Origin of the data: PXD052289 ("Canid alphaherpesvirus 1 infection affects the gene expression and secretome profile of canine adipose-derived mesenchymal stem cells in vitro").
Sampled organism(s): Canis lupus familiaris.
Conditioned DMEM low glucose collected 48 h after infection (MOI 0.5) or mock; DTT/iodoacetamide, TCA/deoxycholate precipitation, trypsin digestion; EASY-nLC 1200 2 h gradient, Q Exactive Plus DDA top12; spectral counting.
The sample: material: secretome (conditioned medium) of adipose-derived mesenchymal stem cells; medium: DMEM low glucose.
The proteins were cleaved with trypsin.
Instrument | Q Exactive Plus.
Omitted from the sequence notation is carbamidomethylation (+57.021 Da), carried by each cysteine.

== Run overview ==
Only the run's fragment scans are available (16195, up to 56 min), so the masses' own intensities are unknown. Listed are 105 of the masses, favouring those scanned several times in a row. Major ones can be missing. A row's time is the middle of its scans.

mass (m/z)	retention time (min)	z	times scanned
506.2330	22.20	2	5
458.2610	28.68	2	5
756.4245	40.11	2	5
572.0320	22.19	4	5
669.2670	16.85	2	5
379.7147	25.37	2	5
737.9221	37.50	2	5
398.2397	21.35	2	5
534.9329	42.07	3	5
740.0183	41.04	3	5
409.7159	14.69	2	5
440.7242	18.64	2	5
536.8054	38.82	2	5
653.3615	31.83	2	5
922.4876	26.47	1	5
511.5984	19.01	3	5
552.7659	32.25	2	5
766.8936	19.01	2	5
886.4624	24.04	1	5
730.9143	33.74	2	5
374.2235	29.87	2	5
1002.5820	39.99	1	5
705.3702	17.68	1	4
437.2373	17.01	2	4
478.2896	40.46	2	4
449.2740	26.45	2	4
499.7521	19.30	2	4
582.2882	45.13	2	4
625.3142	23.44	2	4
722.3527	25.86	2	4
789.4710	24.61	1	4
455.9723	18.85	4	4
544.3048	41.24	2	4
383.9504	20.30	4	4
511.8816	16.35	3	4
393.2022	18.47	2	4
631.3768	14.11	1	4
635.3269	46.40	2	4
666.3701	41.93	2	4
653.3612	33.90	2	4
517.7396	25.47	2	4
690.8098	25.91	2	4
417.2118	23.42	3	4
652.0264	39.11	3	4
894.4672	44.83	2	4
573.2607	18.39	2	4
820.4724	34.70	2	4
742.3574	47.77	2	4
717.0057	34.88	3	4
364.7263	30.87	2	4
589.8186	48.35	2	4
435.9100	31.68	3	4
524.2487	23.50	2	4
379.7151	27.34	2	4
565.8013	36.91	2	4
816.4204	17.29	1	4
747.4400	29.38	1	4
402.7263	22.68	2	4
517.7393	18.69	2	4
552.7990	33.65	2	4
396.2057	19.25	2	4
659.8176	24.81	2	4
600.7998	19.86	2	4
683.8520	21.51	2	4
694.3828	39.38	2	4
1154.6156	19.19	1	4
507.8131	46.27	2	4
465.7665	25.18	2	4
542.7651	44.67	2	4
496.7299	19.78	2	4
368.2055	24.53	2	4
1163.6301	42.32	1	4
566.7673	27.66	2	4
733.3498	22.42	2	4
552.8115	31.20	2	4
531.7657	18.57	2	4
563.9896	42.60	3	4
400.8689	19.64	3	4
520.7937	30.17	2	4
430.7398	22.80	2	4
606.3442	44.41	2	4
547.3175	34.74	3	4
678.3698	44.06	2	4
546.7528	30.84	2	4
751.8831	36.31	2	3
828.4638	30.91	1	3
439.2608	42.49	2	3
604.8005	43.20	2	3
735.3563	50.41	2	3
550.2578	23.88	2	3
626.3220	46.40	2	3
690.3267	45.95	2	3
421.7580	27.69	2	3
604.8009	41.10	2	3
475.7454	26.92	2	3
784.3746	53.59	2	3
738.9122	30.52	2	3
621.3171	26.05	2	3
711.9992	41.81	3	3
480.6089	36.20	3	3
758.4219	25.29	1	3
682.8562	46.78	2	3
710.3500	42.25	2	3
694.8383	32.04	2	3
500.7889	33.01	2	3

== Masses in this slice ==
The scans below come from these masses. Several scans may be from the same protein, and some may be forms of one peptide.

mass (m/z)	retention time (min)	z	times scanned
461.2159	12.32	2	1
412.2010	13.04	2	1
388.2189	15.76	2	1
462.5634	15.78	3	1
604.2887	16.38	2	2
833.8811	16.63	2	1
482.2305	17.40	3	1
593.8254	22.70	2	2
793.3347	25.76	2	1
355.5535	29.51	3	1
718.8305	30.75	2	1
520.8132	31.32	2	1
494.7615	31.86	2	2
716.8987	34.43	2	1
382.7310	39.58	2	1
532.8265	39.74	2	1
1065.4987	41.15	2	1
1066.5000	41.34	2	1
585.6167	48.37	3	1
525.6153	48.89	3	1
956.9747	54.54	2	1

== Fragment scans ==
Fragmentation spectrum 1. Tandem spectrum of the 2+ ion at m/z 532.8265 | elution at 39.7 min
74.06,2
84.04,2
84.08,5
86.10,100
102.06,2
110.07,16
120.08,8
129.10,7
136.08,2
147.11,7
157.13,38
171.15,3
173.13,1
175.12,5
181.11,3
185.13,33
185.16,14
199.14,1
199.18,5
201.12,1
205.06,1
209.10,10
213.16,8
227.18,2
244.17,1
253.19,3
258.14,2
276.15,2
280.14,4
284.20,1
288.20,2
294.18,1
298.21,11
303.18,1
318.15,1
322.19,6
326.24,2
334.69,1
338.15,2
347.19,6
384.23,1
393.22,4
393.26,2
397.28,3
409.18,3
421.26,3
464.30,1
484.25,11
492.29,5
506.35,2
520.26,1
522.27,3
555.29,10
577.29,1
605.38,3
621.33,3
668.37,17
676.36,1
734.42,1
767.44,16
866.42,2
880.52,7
Peak annotations: y1 +K = 147.11 | y2 +E = 276.15 | y3 +A = 347.19 | y4 +H = 484.25 | y5 +A = 555.29 | y6 +L = 668.37 | y6++ = 334.69 | y7 +V = 767.44 | y7++ = 384.23 | y8 +I = 880.52 | b2 +AL = 185.13 | b3 +I = 298.21 | b4 +V = 397.28 | y1-H2O = 129.10 | y2-H2O = 258.14 | a2 = 157.13 | internal AH-CO = 181.11 | internal IV-CO = 185.16 | internal LI-CO = 199.18 | internal AH = 209.10 | internal IV = 213.16 | internal LI = 227.18 | internal AHA = 280.14 | internal VLA = 284.20 | internal LAH = 322.19 | internal LIV = 326.24 | internal HAE = 338.15 | internal AHAE = 409.18 | internal VLAH = 421.26 | Imm-E-H2O = 84.04 | Imm-K-NH3 = 84.08 | Imm-L/I = 86.10 | Imm-E = 102.06 | Imm-H = 110.07
Rank 1: ALIVLAHAEK
P(correct): 0.99
Not ruled out: nothing close

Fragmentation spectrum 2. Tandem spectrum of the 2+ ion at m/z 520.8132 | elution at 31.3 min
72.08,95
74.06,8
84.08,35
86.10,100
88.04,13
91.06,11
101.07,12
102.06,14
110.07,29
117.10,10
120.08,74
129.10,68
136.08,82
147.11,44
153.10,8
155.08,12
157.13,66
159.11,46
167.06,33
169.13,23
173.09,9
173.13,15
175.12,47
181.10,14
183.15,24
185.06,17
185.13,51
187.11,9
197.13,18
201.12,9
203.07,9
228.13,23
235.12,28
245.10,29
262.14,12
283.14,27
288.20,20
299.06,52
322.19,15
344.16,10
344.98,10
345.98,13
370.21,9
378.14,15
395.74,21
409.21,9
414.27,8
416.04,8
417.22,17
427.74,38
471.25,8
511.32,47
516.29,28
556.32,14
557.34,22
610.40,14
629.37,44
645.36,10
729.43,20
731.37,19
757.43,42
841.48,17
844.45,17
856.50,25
Peak annotations: y1 +R = 175.12 | y3 +NQ = 417.22 | y4 +V = 516.29 | y5 +L = 629.37 | y6 +Q = 757.43 | y7 +V = 856.50 | b2 +AI = 185.13 | a2 = 157.13 | Imm-V = 72.08 | Imm-L/I = 86.10 | Imm-Q = 101.07
Rank 1: AIVQLVNQR
P(correct): 0.99
Not ruled out: nothing close

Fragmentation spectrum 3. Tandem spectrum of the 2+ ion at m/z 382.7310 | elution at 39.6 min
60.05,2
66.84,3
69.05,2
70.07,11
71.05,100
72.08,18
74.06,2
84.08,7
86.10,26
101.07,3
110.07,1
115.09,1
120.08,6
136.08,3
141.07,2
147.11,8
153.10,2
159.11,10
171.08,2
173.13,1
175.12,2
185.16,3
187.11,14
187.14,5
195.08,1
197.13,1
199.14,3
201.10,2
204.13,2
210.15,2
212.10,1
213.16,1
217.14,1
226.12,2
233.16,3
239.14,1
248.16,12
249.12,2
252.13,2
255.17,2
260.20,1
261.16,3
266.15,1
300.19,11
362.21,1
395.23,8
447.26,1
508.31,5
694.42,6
Peak annotations: none
Rank 1: unknown

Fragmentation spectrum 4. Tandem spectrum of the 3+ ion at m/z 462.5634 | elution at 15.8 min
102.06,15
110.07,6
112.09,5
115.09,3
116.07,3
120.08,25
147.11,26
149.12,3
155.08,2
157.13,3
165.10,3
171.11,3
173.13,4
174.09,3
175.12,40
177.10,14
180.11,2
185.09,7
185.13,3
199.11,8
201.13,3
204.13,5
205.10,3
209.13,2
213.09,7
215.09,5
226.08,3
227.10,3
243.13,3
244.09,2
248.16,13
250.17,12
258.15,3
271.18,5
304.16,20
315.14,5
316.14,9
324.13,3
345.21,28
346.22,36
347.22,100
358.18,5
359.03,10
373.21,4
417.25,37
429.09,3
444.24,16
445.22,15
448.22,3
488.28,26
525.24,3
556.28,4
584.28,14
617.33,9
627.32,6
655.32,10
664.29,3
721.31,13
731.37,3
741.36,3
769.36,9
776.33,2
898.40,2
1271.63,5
Peak annotations: y1 +R = 175.12 | y2 +E = 304.16 | y3 +L = 417.25 | y3++ = 209.13 | y4 +A = 488.28 | y5 +E = 617.33 | y6 +N = 731.37 | y11 = 1271.63 | b3 +NSR = 358.18 | b5 +PE = 584.28 | b6 +A = 655.32 | b7 +N = 769.36 | b8 +E = 898.40 | y11-H2O++ = 627.32 | a2 = 174.09 | a5 = 556.28 | a7 = 741.36 | Imm-E = 102.06 | Imm-R-NH3 = 112.09
Rank 1: NSRPEANEALER
P(correct): 0.99
Not ruled out: nothing close

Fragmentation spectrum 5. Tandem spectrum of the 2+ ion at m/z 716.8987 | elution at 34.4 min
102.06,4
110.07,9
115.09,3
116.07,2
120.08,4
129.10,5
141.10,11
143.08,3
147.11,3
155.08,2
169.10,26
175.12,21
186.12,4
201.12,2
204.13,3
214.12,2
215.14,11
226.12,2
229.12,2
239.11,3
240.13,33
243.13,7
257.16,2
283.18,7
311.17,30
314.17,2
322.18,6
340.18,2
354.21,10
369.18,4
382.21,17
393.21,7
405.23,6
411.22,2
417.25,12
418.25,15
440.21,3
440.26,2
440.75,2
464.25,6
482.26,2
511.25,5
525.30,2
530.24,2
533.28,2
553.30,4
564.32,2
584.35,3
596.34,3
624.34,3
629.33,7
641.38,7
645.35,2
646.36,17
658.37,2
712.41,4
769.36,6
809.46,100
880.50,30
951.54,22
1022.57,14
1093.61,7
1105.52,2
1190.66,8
Peak annotations: y1 +R = 175.12 | y6 = 584.35 | y7 +G = 641.38 | y8 +A = 712.41 | y9 +P = 809.46 | y9++ = 405.23 | y10 +A = 880.50 | y10++ = 440.75 | y11 +A = 951.54 | y12 +A = 1022.57 | y13 +A = 1093.61 | y14 +P = 1190.66 | b2 +EL = 243.13 | b3 +P = 340.18 | b4 +A = 411.22 | b5 +A = 482.26 | b6 +A = 553.30 | b7 +A = 624.34 | b3-H2O = 322.18 | b4-H2O = 393.21 | b5-H2O = 464.25 | a1 = 102.06 | a2 = 215.14 | a6 = 525.30 | a7 = 596.34 | internal AA-CO = 115.09 | internal PA-CO = 141.10 | internal AA = 143.08 | internal GP = 155.08 | internal PA = 169.10 | internal AAA = 214.12 | internal PAG = 226.12 | internal PAA = 240.13 | internal PAAA = 311.17 | internal PAAAA = 382.21
Rank 1: ELPAAAAPAGPAGLAR
P(correct): 0.99
Not ruled out: nothing close

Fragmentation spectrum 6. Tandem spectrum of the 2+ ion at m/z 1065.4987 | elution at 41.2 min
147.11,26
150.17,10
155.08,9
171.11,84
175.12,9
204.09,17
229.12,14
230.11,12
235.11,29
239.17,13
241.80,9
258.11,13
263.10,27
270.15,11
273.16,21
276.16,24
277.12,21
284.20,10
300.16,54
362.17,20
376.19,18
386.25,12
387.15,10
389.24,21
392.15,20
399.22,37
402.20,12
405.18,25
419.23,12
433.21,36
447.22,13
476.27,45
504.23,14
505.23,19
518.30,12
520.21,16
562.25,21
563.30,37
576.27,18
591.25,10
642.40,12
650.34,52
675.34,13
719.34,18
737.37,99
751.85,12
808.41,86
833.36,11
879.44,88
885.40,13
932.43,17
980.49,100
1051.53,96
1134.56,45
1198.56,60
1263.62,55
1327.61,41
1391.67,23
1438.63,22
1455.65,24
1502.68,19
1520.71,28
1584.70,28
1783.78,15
Peak annotations: y1 +K = 147.11 | y2 +E = 276.16 | y3 +L = 389.24 | y4 +S = 476.27 | y5 +S = 563.30 | y6 +S = 650.34 | y7 +S = 737.37 | y8 +A = 808.41 | y9 +A = 879.44 | y10 +T = 980.49 | y11 +A = 1051.53 | y12 +M[+15.9949] = 1198.56 | y13 +E = 1327.61 | y14 +Q = 1455.65 | y15 +E = 1584.70 | b5 = 675.34 | y14-CH4SO = 1391.67 | y14-NH3 = 1438.63 | y15-CH4SO = 1520.71 | internal AAS = 230.11 | internal EQ = 258.11 | internal EF = 277.12 | internal EQE = 387.15 | internal FEQ = 405.18
Rank 1: RLEFEQEM[+15.9949]ATAASSSSLEK
P(correct): 0.85
Not ruled out: nothing close

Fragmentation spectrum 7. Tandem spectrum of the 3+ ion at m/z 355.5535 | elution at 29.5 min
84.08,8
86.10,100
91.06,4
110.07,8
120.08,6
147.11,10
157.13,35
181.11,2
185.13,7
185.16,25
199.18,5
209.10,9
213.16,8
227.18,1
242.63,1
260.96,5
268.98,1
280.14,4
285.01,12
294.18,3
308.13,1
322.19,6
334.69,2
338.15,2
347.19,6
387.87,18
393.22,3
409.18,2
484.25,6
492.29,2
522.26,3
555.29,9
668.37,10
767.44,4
Same neutral mass as scan 1, at another charge, but 10 min earlier. Recurring here: that scan's b2, y1, y3, y4, y5, y6, y6++ and y7.
Peak annotations: y1 +K = 147.11 | y3 +AE = 347.19 | y4 +H = 484.25 | y4++ = 242.63 | y5 +A = 555.29 | y6 +L = 668.37 | y6++ = 334.69 | y7 +V = 767.44 | y8+++ +I = 294.18 | b2 +AL = 185.13 | a2 = 157.13 | internal AH-CO = 181.11 | internal IV-CO = 185.16 | internal LI-CO = 199.18 | internal AH = 209.10 | internal IV = 213.16 | internal LI = 227.18 | internal AHA = 280.14 | internal LAH = 322.19 | internal HAE = 338.15 | internal LAHA = 393.22 | internal AHAE = 409.18 | Imm-K-NH3 = 84.08 | Imm-L/I = 86.10 | Imm-H = 110.07
Rank 1: ALIVLAHAEK
P(correct): 0.99
Not ruled out: nothing close

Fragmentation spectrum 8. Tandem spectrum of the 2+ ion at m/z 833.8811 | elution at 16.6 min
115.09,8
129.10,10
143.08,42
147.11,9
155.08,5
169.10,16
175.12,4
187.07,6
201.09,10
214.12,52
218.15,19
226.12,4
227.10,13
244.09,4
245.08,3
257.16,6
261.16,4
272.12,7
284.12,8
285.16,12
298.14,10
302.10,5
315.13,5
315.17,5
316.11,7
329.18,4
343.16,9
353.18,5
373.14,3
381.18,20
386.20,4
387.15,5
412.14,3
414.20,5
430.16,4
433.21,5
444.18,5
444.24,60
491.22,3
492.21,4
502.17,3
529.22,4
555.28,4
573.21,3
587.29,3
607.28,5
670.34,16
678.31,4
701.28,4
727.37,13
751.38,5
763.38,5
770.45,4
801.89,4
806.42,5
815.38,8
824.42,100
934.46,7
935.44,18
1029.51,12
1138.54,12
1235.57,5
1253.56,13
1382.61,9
Peak annotations: y1 +K = 147.11 | y2 +A = 218.15 | y4 +PE = 444.24 | y6 +PE = 670.34 | y7 +G = 727.37 | y8 +P = 824.42 | y11 +GEQ = 1138.54 | y12 +D = 1253.56 | y13 +E = 1382.61 | b2 +AA = 143.08 | b3 +A = 214.12 | b4 +A = 285.16 | b5 +E = 414.20 | b6 +D = 529.22 | y1-H2O = 129.10 | y3-H2O = 329.18 | y9-H2O = 934.46 | y9-NH3 = 935.44 | a2 = 115.09 | a4 = 257.16 | a5 = 386.20 | internal PG = 155.08 | internal GE = 187.07 | internal AE = 201.09 | internal QP = 226.12 | internal PE = 227.10 | internal ED = 245.08 | internal AAE = 272.12 | internal GPE = 284.12 | internal PEA = 298.14 | internal EDG = 302.10 | internal GEQ = 315.13 | internal AED = 316.11 | internal AAAE = 343.16 | internal AEDG = 373.14 | internal PGPE = 381.18 | internal AAED = 387.15 | internal DGEQ = 430.16
Rank 1: AAAAEDGEQPGPEPEAK
P(correct): 0.99
Not ruled out: nothing close

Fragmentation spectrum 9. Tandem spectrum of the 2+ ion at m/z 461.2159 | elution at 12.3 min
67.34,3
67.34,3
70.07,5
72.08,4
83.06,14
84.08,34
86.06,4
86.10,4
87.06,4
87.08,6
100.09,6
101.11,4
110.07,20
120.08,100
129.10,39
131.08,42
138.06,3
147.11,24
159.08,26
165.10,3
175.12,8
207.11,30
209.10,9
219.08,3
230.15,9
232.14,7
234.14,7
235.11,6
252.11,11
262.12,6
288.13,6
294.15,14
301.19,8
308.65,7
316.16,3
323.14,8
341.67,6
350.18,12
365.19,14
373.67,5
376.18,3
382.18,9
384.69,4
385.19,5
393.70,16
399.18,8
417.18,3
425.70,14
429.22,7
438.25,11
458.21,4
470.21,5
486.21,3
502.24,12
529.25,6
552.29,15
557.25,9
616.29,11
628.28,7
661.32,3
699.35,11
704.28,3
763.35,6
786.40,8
Peak annotations: y1 +K = 147.11 | y2 +M[+15.9949] = 294.15 | y3 +A = 365.19 | y4 +H = 502.24 | y5 +N = 616.29 | y5++ = 308.65 | y6 +F = 763.35 | y6++ = 382.18 | y7++ +S = 425.70 | b2 +AS = 159.08 | b5 +FNH = 557.25 | b6 +A = 628.28 | y1-H2O = 129.10 | y2-CH4SO = 230.15 | y3-CH4SO = 301.19 | y4-CH4SO = 438.25 | y5-CH4SO = 552.29 | y6-CH4SO = 699.35 | y6-CH4SO++ = 350.18 | y6-NH3++ = 373.67 | y7-CH4SO++ = 393.70 | y7-NH3++ = 417.18 | b3-H2O = 288.13 | a2 = 131.08 | a5 = 529.25 | parent-CH4SO++ = 429.22 | internal SF-CO = 207.11 | internal HA = 209.10 | internal AM[+15.9949] = 219.08 | internal SF = 235.11 | internal NH = 252.11 | internal FN = 262.12 | internal NHA = 323.14 | internal FNH = 399.18 | internal FNHA = 470.21 | internal SFNH = 486.21 | Imm-K-NH3 = 84.08 | Imm-N = 87.06 | Imm-K = 101.11 | Imm-H = 110.07 | Imm-F = 120.08
Rank 1: ASFNHAM[+15.9949]K
P(correct): 0.99
Not ruled out: nothing close

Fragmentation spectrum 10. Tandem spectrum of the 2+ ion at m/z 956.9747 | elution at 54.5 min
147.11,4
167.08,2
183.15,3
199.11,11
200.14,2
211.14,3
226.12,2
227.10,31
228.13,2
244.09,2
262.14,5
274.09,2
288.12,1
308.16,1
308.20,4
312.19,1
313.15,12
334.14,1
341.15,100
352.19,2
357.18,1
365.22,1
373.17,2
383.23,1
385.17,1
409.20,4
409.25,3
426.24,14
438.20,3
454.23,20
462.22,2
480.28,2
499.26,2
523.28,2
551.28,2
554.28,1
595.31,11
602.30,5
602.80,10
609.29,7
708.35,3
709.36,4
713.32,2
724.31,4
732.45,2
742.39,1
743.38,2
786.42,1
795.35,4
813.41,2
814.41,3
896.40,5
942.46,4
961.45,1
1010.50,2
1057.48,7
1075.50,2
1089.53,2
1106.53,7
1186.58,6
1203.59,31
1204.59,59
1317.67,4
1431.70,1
Peak annotations: none
Rank 1: unassigned

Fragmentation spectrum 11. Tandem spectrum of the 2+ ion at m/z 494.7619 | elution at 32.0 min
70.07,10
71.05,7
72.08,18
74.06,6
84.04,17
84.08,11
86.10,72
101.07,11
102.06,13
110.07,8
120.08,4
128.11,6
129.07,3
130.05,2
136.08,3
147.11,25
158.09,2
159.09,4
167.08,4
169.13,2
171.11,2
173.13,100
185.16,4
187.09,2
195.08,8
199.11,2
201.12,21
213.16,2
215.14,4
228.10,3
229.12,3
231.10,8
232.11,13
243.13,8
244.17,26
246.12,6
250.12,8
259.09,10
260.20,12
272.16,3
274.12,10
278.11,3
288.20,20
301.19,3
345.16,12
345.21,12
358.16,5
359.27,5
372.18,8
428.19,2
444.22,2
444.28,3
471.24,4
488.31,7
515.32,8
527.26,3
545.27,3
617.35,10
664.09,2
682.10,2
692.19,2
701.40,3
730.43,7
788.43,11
Peak annotations: y1 +K = 147.11 | y2 +I = 260.20 | y3 +V = 359.27 | y4 +E = 488.31 | y5 +E = 617.35 | y6 +L = 730.43 | b2 +EE = 259.09 | b3 +L = 372.18 | a1 = 102.06 | a2 = 231.10 | internal EEV = 358.16 | internal LEEV = 471.24 | Imm-V = 72.08 | Imm-E-H2O = 84.04 | Imm-K-NH3 = 84.08 | Imm-L/I = 86.10
Rank 1: EELEEVIK
P(correct): 0.98
Not ruled out: nothing close

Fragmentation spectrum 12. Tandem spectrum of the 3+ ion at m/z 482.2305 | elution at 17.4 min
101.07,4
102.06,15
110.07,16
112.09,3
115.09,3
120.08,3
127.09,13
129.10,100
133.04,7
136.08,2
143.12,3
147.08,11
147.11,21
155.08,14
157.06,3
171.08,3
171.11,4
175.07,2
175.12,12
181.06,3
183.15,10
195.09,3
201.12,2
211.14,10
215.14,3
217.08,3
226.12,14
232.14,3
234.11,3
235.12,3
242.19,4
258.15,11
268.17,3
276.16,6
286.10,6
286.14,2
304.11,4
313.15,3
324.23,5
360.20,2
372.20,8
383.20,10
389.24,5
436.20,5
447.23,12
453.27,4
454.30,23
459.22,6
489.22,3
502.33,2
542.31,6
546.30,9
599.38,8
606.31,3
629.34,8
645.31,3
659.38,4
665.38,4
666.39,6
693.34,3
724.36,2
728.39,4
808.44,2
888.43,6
Peak annotations: y1 +R = 175.12 | y2 +G = 232.14 | y4 +GM[+15.9949] = 436.20 | y6 +GI = 606.31 | y7 +S = 693.34 | b2 +IG = 171.11 | y4-CH4SO = 372.20 | y6-CH4SO = 542.31 | y7-CH4SO = 629.34 | y9-CH4SO = 888.43 | a2 = 143.12 | Imm-Q = 101.07 | Imm-H = 110.07 | Imm-R-NH3 = 112.09 | Imm-C(cam) = 133.04
Rank 1: IGQGHCVSGIGM[+15.9949]GR
P(correct): 0.90
Not ruled out: nothing close
Probably co-isolated: SSELVSANR/2 at m/z 481.75, with b2 = 175.07 | b3 = 304.11 | y3 = 360.20 | y4 = 447.23 | y5 = 546.30 | y6 = 659.38

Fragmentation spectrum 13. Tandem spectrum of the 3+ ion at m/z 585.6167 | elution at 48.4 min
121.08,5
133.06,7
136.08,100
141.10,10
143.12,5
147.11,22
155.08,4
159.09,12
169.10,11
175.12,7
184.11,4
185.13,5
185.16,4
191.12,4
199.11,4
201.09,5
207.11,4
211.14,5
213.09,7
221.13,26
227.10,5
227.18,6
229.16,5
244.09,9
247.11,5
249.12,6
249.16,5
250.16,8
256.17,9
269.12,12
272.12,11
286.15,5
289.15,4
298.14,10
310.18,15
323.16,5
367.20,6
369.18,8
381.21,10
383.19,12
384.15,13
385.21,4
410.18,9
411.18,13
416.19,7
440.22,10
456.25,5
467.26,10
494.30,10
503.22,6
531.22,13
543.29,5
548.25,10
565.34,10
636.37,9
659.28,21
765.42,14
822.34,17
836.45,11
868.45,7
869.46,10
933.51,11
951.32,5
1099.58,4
Peak annotations: y1 +K = 147.11 | y2 +Y = 310.18 | y3 +A = 381.21 | y4 +L = 494.30 | y5 +A = 565.34 | y6 +A = 636.37 | y7 +E = 765.42 | y8 +A = 836.45 | y9 +P = 933.51 | y9++ = 467.26 | b2 +DP = 213.09 | b4 +GN = 384.15 | b5 +F = 531.22 | b6 +Q = 659.28 | b7 +Y = 822.34 | a5 = 503.22 | internal PA-CO = 141.10 | internal PG = 155.08 | internal PA = 169.10 | internal AL = 185.13 | internal AE = 201.09 | internal AAL = 256.17 | internal PGN = 269.12 | internal AEA = 272.12 | internal PAE = 298.14 | internal PAEA = 369.18 | internal EAAL = 385.21 | internal PGNF = 416.19 | internal PAEAA = 440.22 | Imm-Y = 136.08
Rank 1: DPGNFQYPAEAALAYK
P(correct): 0.99
Not ruled out: nothing close

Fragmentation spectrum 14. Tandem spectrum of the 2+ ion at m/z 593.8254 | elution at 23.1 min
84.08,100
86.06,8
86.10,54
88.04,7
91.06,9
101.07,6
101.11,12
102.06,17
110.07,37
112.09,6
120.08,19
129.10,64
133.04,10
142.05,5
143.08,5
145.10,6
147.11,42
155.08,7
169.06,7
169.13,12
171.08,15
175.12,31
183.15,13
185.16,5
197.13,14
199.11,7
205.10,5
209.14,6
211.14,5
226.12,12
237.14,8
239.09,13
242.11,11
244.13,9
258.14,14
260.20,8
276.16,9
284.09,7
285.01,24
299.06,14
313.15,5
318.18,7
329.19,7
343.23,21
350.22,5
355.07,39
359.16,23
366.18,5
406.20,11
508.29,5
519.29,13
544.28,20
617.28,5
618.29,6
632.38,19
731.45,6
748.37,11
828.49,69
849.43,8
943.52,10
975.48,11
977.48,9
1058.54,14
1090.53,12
Peak annotations: y1 +R = 175.12 | y4 +SSG = 406.20 | y5 +L = 519.29 | y6 +L = 632.38 | y8 +PV = 828.49 | y9 +D = 943.52 | y10 +D = 1058.54 | b2 +KD = 244.13 | b3 +D = 359.16 | b2-H2O = 226.12 | a1 = 101.11 | Imm-K-NH3 = 84.08 | Imm-L/I = 86.10 | Imm-D = 88.04 | Imm-R-NH3 = 112.09
Rank 1: KDDPVLLSSGR
P(correct): 0.99
Not ruled out: nothing close

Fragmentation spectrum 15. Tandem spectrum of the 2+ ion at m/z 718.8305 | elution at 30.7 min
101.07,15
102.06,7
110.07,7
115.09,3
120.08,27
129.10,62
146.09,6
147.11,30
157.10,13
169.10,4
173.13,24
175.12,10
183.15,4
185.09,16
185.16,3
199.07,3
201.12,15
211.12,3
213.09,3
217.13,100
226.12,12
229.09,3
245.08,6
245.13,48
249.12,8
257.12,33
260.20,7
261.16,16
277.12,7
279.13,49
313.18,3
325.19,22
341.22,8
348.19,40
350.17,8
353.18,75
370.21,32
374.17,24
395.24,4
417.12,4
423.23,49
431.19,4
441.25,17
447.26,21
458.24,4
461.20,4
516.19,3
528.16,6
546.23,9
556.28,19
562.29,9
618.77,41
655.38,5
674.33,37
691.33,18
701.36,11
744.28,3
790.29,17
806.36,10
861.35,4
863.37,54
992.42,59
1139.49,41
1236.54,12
Peak annotations: y1 +K = 147.11 | y2 +N = 261.16 | y3 +S = 348.19 | y4 +V = 447.26 | y5 +D = 562.29 | y6 +E = 691.33 | y7 +D = 806.36 | y8 +G = 863.37 | y9 +E = 992.42 | y10 +F = 1139.49 | y11 +P = 1236.54 | y11++ = 618.77 | b2 +IS = 201.12 | y1-H2O = 129.10 | a2 = 173.13 | internal PFE = 374.17 | internal GDED = 417.12 | internal SPFE = 461.20 | Imm-E = 102.06 | Imm-F = 120.08
Rank 1: ISPFEGDEDVSNK
P(correct): 0.99
Not ruled out: nothing close

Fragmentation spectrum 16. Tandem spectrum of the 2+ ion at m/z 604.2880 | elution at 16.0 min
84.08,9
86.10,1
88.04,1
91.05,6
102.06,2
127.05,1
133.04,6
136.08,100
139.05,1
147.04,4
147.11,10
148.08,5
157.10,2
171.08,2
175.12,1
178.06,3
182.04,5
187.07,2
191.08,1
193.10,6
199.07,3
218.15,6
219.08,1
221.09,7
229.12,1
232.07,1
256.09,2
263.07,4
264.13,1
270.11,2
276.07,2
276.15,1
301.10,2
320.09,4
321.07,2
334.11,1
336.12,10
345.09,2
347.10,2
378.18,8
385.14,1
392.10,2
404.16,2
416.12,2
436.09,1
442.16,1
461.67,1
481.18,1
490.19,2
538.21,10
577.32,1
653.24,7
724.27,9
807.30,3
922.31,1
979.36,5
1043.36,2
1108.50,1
Peak annotations: y1 +K = 147.11 | y2 +E = 276.15 | y5 +TTV = 577.32 | y10 = 1108.50 | b2 +VG = 157.10 | Imm-K-NH3 = 84.08 | Imm-D = 88.04 | Imm-E = 102.06
Rank 1: VGEDTETTVEK
P(correct): 0.90
Not ruled out: nothing close

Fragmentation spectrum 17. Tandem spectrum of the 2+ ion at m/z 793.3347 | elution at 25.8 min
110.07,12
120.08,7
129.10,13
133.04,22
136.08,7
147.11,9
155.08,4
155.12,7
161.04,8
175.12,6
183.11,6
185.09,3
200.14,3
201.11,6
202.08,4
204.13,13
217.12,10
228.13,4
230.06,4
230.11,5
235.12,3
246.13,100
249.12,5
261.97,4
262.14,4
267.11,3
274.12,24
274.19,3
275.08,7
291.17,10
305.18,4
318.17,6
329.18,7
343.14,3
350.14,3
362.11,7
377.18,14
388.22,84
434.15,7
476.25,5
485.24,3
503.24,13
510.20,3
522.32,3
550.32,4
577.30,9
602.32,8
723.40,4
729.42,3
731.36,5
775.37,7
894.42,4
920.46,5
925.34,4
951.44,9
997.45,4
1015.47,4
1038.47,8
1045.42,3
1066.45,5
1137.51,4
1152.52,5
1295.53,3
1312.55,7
Peak annotations: y1 +K = 147.11 | y2 +G = 204.13 | y3 +S = 291.17 | y4 +P = 388.22 | y5 +D = 503.24 | y6 +V = 602.32 | y7 +E = 731.36 | y8 +Y = 894.42 | y9 +G = 951.44 | y10 +S = 1038.47 | y11 +N = 1152.52 | y12 +C = 1312.55 | b2 +CI = 274.12 | b3 +C = 434.15 | y1-H2O = 129.10 | y5-H2O = 485.24 | y12-NH3 = 1295.53 | a1 = 133.04 | a2 = 246.13 | internal PS = 185.09 | internal NS = 202.08 | internal CN = 275.08 | internal GYE = 350.14 | internal CNS = 362.11 | Imm-Y = 136.08
Rank 1: CICNSGYEVDPSGK
P(correct): 0.99
Not ruled out: nothing close

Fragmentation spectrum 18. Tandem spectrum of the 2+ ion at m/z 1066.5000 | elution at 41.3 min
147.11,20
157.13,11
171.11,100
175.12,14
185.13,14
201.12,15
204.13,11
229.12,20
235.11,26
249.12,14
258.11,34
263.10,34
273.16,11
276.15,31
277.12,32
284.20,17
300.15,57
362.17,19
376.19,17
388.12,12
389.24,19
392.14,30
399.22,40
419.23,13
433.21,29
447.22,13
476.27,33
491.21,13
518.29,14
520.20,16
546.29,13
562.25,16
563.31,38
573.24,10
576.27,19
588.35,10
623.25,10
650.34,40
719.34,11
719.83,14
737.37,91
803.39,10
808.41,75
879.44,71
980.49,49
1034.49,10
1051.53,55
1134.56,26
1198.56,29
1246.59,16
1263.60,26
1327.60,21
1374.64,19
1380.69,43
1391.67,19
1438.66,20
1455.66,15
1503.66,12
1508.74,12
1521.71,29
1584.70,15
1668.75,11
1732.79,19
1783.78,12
Peak annotations: y1 +K = 147.11 | y2 +E = 276.15 | y3 +L = 389.24 | y4 +S = 476.27 | y5 +S = 563.31 | y6 +S = 650.34 | y7 +S = 737.37 | y8 +A = 808.41 | y9 +A = 879.44 | y10 +T = 980.49 | y11 +A = 1051.53 | y12 +M[+15.9949] = 1198.56 | y13 +E = 1327.60 | y14 +Q = 1455.66 | y15 +E = 1584.70 | y11-NH3 = 1034.49 | y12-CH4SO = 1134.56 | y13-CH4SO = 1263.60 | y14-CH4SO = 1391.67 | y14-NH3++ = 719.83 | internal SL = 201.12 | internal EF-CO = 249.12 | internal EQ = 258.11 | internal EF = 277.12
Rank 1: RLEFEQEM[+15.9949]ATAASSSSLEK at M+2
P(correct): 0.80
Not ruled out: RLEFEQ[+0.9840]EM[+15.9949]ATAASSSSLEK at M+1 (0.10)
The 1 Da shift has two readings: isotope or deamidation.

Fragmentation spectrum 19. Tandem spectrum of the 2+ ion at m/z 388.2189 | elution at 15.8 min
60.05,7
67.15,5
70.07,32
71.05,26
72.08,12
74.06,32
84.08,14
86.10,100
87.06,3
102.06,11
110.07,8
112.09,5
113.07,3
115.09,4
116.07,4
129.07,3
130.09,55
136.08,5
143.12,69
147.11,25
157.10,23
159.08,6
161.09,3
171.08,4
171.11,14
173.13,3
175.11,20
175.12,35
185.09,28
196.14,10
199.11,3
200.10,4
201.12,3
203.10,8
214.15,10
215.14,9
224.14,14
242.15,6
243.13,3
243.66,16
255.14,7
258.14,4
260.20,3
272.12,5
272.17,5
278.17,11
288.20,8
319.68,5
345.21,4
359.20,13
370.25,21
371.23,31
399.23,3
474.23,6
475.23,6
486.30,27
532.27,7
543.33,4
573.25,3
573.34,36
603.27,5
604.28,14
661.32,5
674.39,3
Peak annotations: y1 +R = 175.12 | y2 +L = 288.20 | y4 +PT = 486.30 | y4++ = 243.66 | y5 +S = 573.34 | y6 +T = 674.39 | b2 +TT = 203.10 | y5-H2O++ = 278.17 | b2-H2O = 185.09 | b3-H2O = 272.12 | a1 = 74.06 | a2 = 175.11 | internal PT-CO = 171.11 | internal PT = 199.11 | internal TL = 215.14 | Imm-S = 60.05 | Imm-P = 70.07 | Imm-L/I = 86.10 | Imm-R-NH3 = 112.09
Rank 1: TTSPTLR
P(correct): 0.95
Not ruled out: nothing close

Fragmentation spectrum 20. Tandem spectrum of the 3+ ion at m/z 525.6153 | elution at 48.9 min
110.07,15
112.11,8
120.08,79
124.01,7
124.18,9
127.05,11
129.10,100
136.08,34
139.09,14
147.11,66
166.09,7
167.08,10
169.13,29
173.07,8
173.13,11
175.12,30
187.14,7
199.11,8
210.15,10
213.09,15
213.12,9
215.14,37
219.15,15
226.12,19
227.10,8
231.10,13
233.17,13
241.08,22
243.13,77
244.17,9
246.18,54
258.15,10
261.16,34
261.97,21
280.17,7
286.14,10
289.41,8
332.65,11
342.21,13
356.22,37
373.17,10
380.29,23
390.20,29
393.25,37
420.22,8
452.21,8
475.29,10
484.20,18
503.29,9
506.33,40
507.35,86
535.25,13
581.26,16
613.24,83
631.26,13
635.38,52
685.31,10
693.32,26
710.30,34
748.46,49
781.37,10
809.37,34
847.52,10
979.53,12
Peak annotations: y1 +K = 147.11 | y2 +V = 246.18 | y3 +F = 393.25 | y4 +L = 506.33 | y5 +E = 635.38 | y6 +I = 748.46 | y7 +V = 847.52 | b5 = 631.26 | y1-H2O = 129.10 | b2-H2O = 241.08 | b4-H2O = 484.20 | b5-H2O = 613.24 | b6-H2O = 710.30 | b7-H2O = 809.37 | a2 = 231.10 | internal IEL = 356.22 | internal EDK = 373.17 | internal ELF = 390.20 | internal IELF = 503.29 | Imm-F = 120.08
Rank 1: EEDKEPVIELFVK
P(correct): 0.99
Not ruled out: nothing close

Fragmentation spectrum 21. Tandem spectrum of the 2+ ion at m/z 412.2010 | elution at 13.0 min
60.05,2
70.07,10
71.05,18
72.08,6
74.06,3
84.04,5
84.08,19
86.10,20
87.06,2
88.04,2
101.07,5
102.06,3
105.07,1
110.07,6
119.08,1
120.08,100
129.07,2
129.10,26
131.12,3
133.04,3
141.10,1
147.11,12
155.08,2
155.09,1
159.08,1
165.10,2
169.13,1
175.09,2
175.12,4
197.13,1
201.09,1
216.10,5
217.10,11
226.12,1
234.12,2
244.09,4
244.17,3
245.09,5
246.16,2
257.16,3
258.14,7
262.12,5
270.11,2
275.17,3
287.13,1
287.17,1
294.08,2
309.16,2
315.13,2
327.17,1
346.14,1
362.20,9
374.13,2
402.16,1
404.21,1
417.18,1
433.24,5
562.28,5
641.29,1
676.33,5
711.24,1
Peak annotations: y1 +K = 147.11 | y2 +Q = 275.17 | y3 +S = 362.20 | y4 +A = 433.24 | y5 +E = 562.28 | y6 +N = 676.33 | b2 +FN = 262.12 | y1-H2O = 129.10 | y2-H2O = 257.16 | y2-NH3 = 258.14 | b2-NH3 = 245.09 | b3-NH3 = 374.13 | a2 = 234.12 | internal AS = 159.08 | internal EA = 201.09 | internal SQ = 216.10 | internal NE = 244.09 | internal ASQ = 287.13 | internal NEA = 315.13 | internal NEAS = 402.16 | Imm-S = 60.05 | Imm-E-H2O = 84.04 | Imm-K-NH3 = 84.08 | Imm-N = 87.06 | Imm-Q = 101.07 | Imm-E = 102.06 | Imm-F = 120.08
Rank 1: FNEASQK
P(correct): 0.99
Not ruled out: nothing close

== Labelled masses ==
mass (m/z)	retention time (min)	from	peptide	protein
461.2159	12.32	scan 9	ASFNHAM[+15.9949]K	NAD(P)H dehydrogenase [quinone] 1 (A0A8C0T6C3)
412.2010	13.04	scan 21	FNEASQK	FBN1
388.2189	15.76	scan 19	TTSPTLR	F2 of Bos taurus, a contaminant
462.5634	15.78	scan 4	NSRPEANEALER	Chloride intracellular channel protein (A0A8C0PSU8)
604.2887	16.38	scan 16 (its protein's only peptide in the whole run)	VGEDTETTVEK	PDPN (rests on one peptide)
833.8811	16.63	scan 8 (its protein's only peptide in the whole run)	AAAAEDGEQPGPEPEAK	APEX1 (rests on one peptide)
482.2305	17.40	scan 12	IGQGHCVSGIGM[+15.9949]GR	FBN1
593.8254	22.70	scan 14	KDDPVLLSSGR	PCMT1
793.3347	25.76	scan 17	CICNSGYEVDPSGK	FBN1
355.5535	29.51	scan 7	ALIVLAHAEK	NAD(P)H dehydrogenase [quinone] 1 (A0A8C0T6C3)
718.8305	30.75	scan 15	ISPFEGDEDVSNK	SDC4
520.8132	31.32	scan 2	AIVQLVNQR	PAFAH1B3
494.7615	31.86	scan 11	EELEEVIK	PSMA5
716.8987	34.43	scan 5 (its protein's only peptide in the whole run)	ELPAAAAPAGPAGLAR	PGLS (rests on one peptide)
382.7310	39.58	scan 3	no label	-
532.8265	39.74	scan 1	ALIVLAHAEK	NAD(P)H dehydrogenase [quinone] 1 (A0A8C0T6C3)
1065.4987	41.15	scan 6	RLEFEQEM[+15.9949]ATAASSSSLEK	a variant or close relative of ACTB
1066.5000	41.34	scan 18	RLEFEQEM[+15.9949]ATAASSSSLEK at M+2 (uncertain)	a variant or close relative of ACTB
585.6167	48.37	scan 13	DPGNFQYPAEAALAYK	NAD(P)H dehydrogenase [quinone] 1 (A0A8C0T6C3)
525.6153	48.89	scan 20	EEDKEPVIELFVK	Chloride intracellular channel protein (A0A8C0PSU8)
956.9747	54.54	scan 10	no label	-

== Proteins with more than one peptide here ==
- Scans 1, 7, 9 and 13: 3 peptides of NAD(P)H dehydrogenase [quinone] 1 (A0A8C0T6C3). These scans cover residues 3-20 and 59-74 of its 271 residues.
- Scans 4 and 20: 2 peptides of Chloride intracellular channel protein (A0A8C0PSU8). These scans cover residues 137-149 and 256-267 of its 378 residues.
- Scans 12, 17 and 21: 3 peptides of Fibrillin-1 (FBN1, A0A8C0T391). These scans cover residues 279-285, 748-761 and 2681-2694 of its 2871 residues.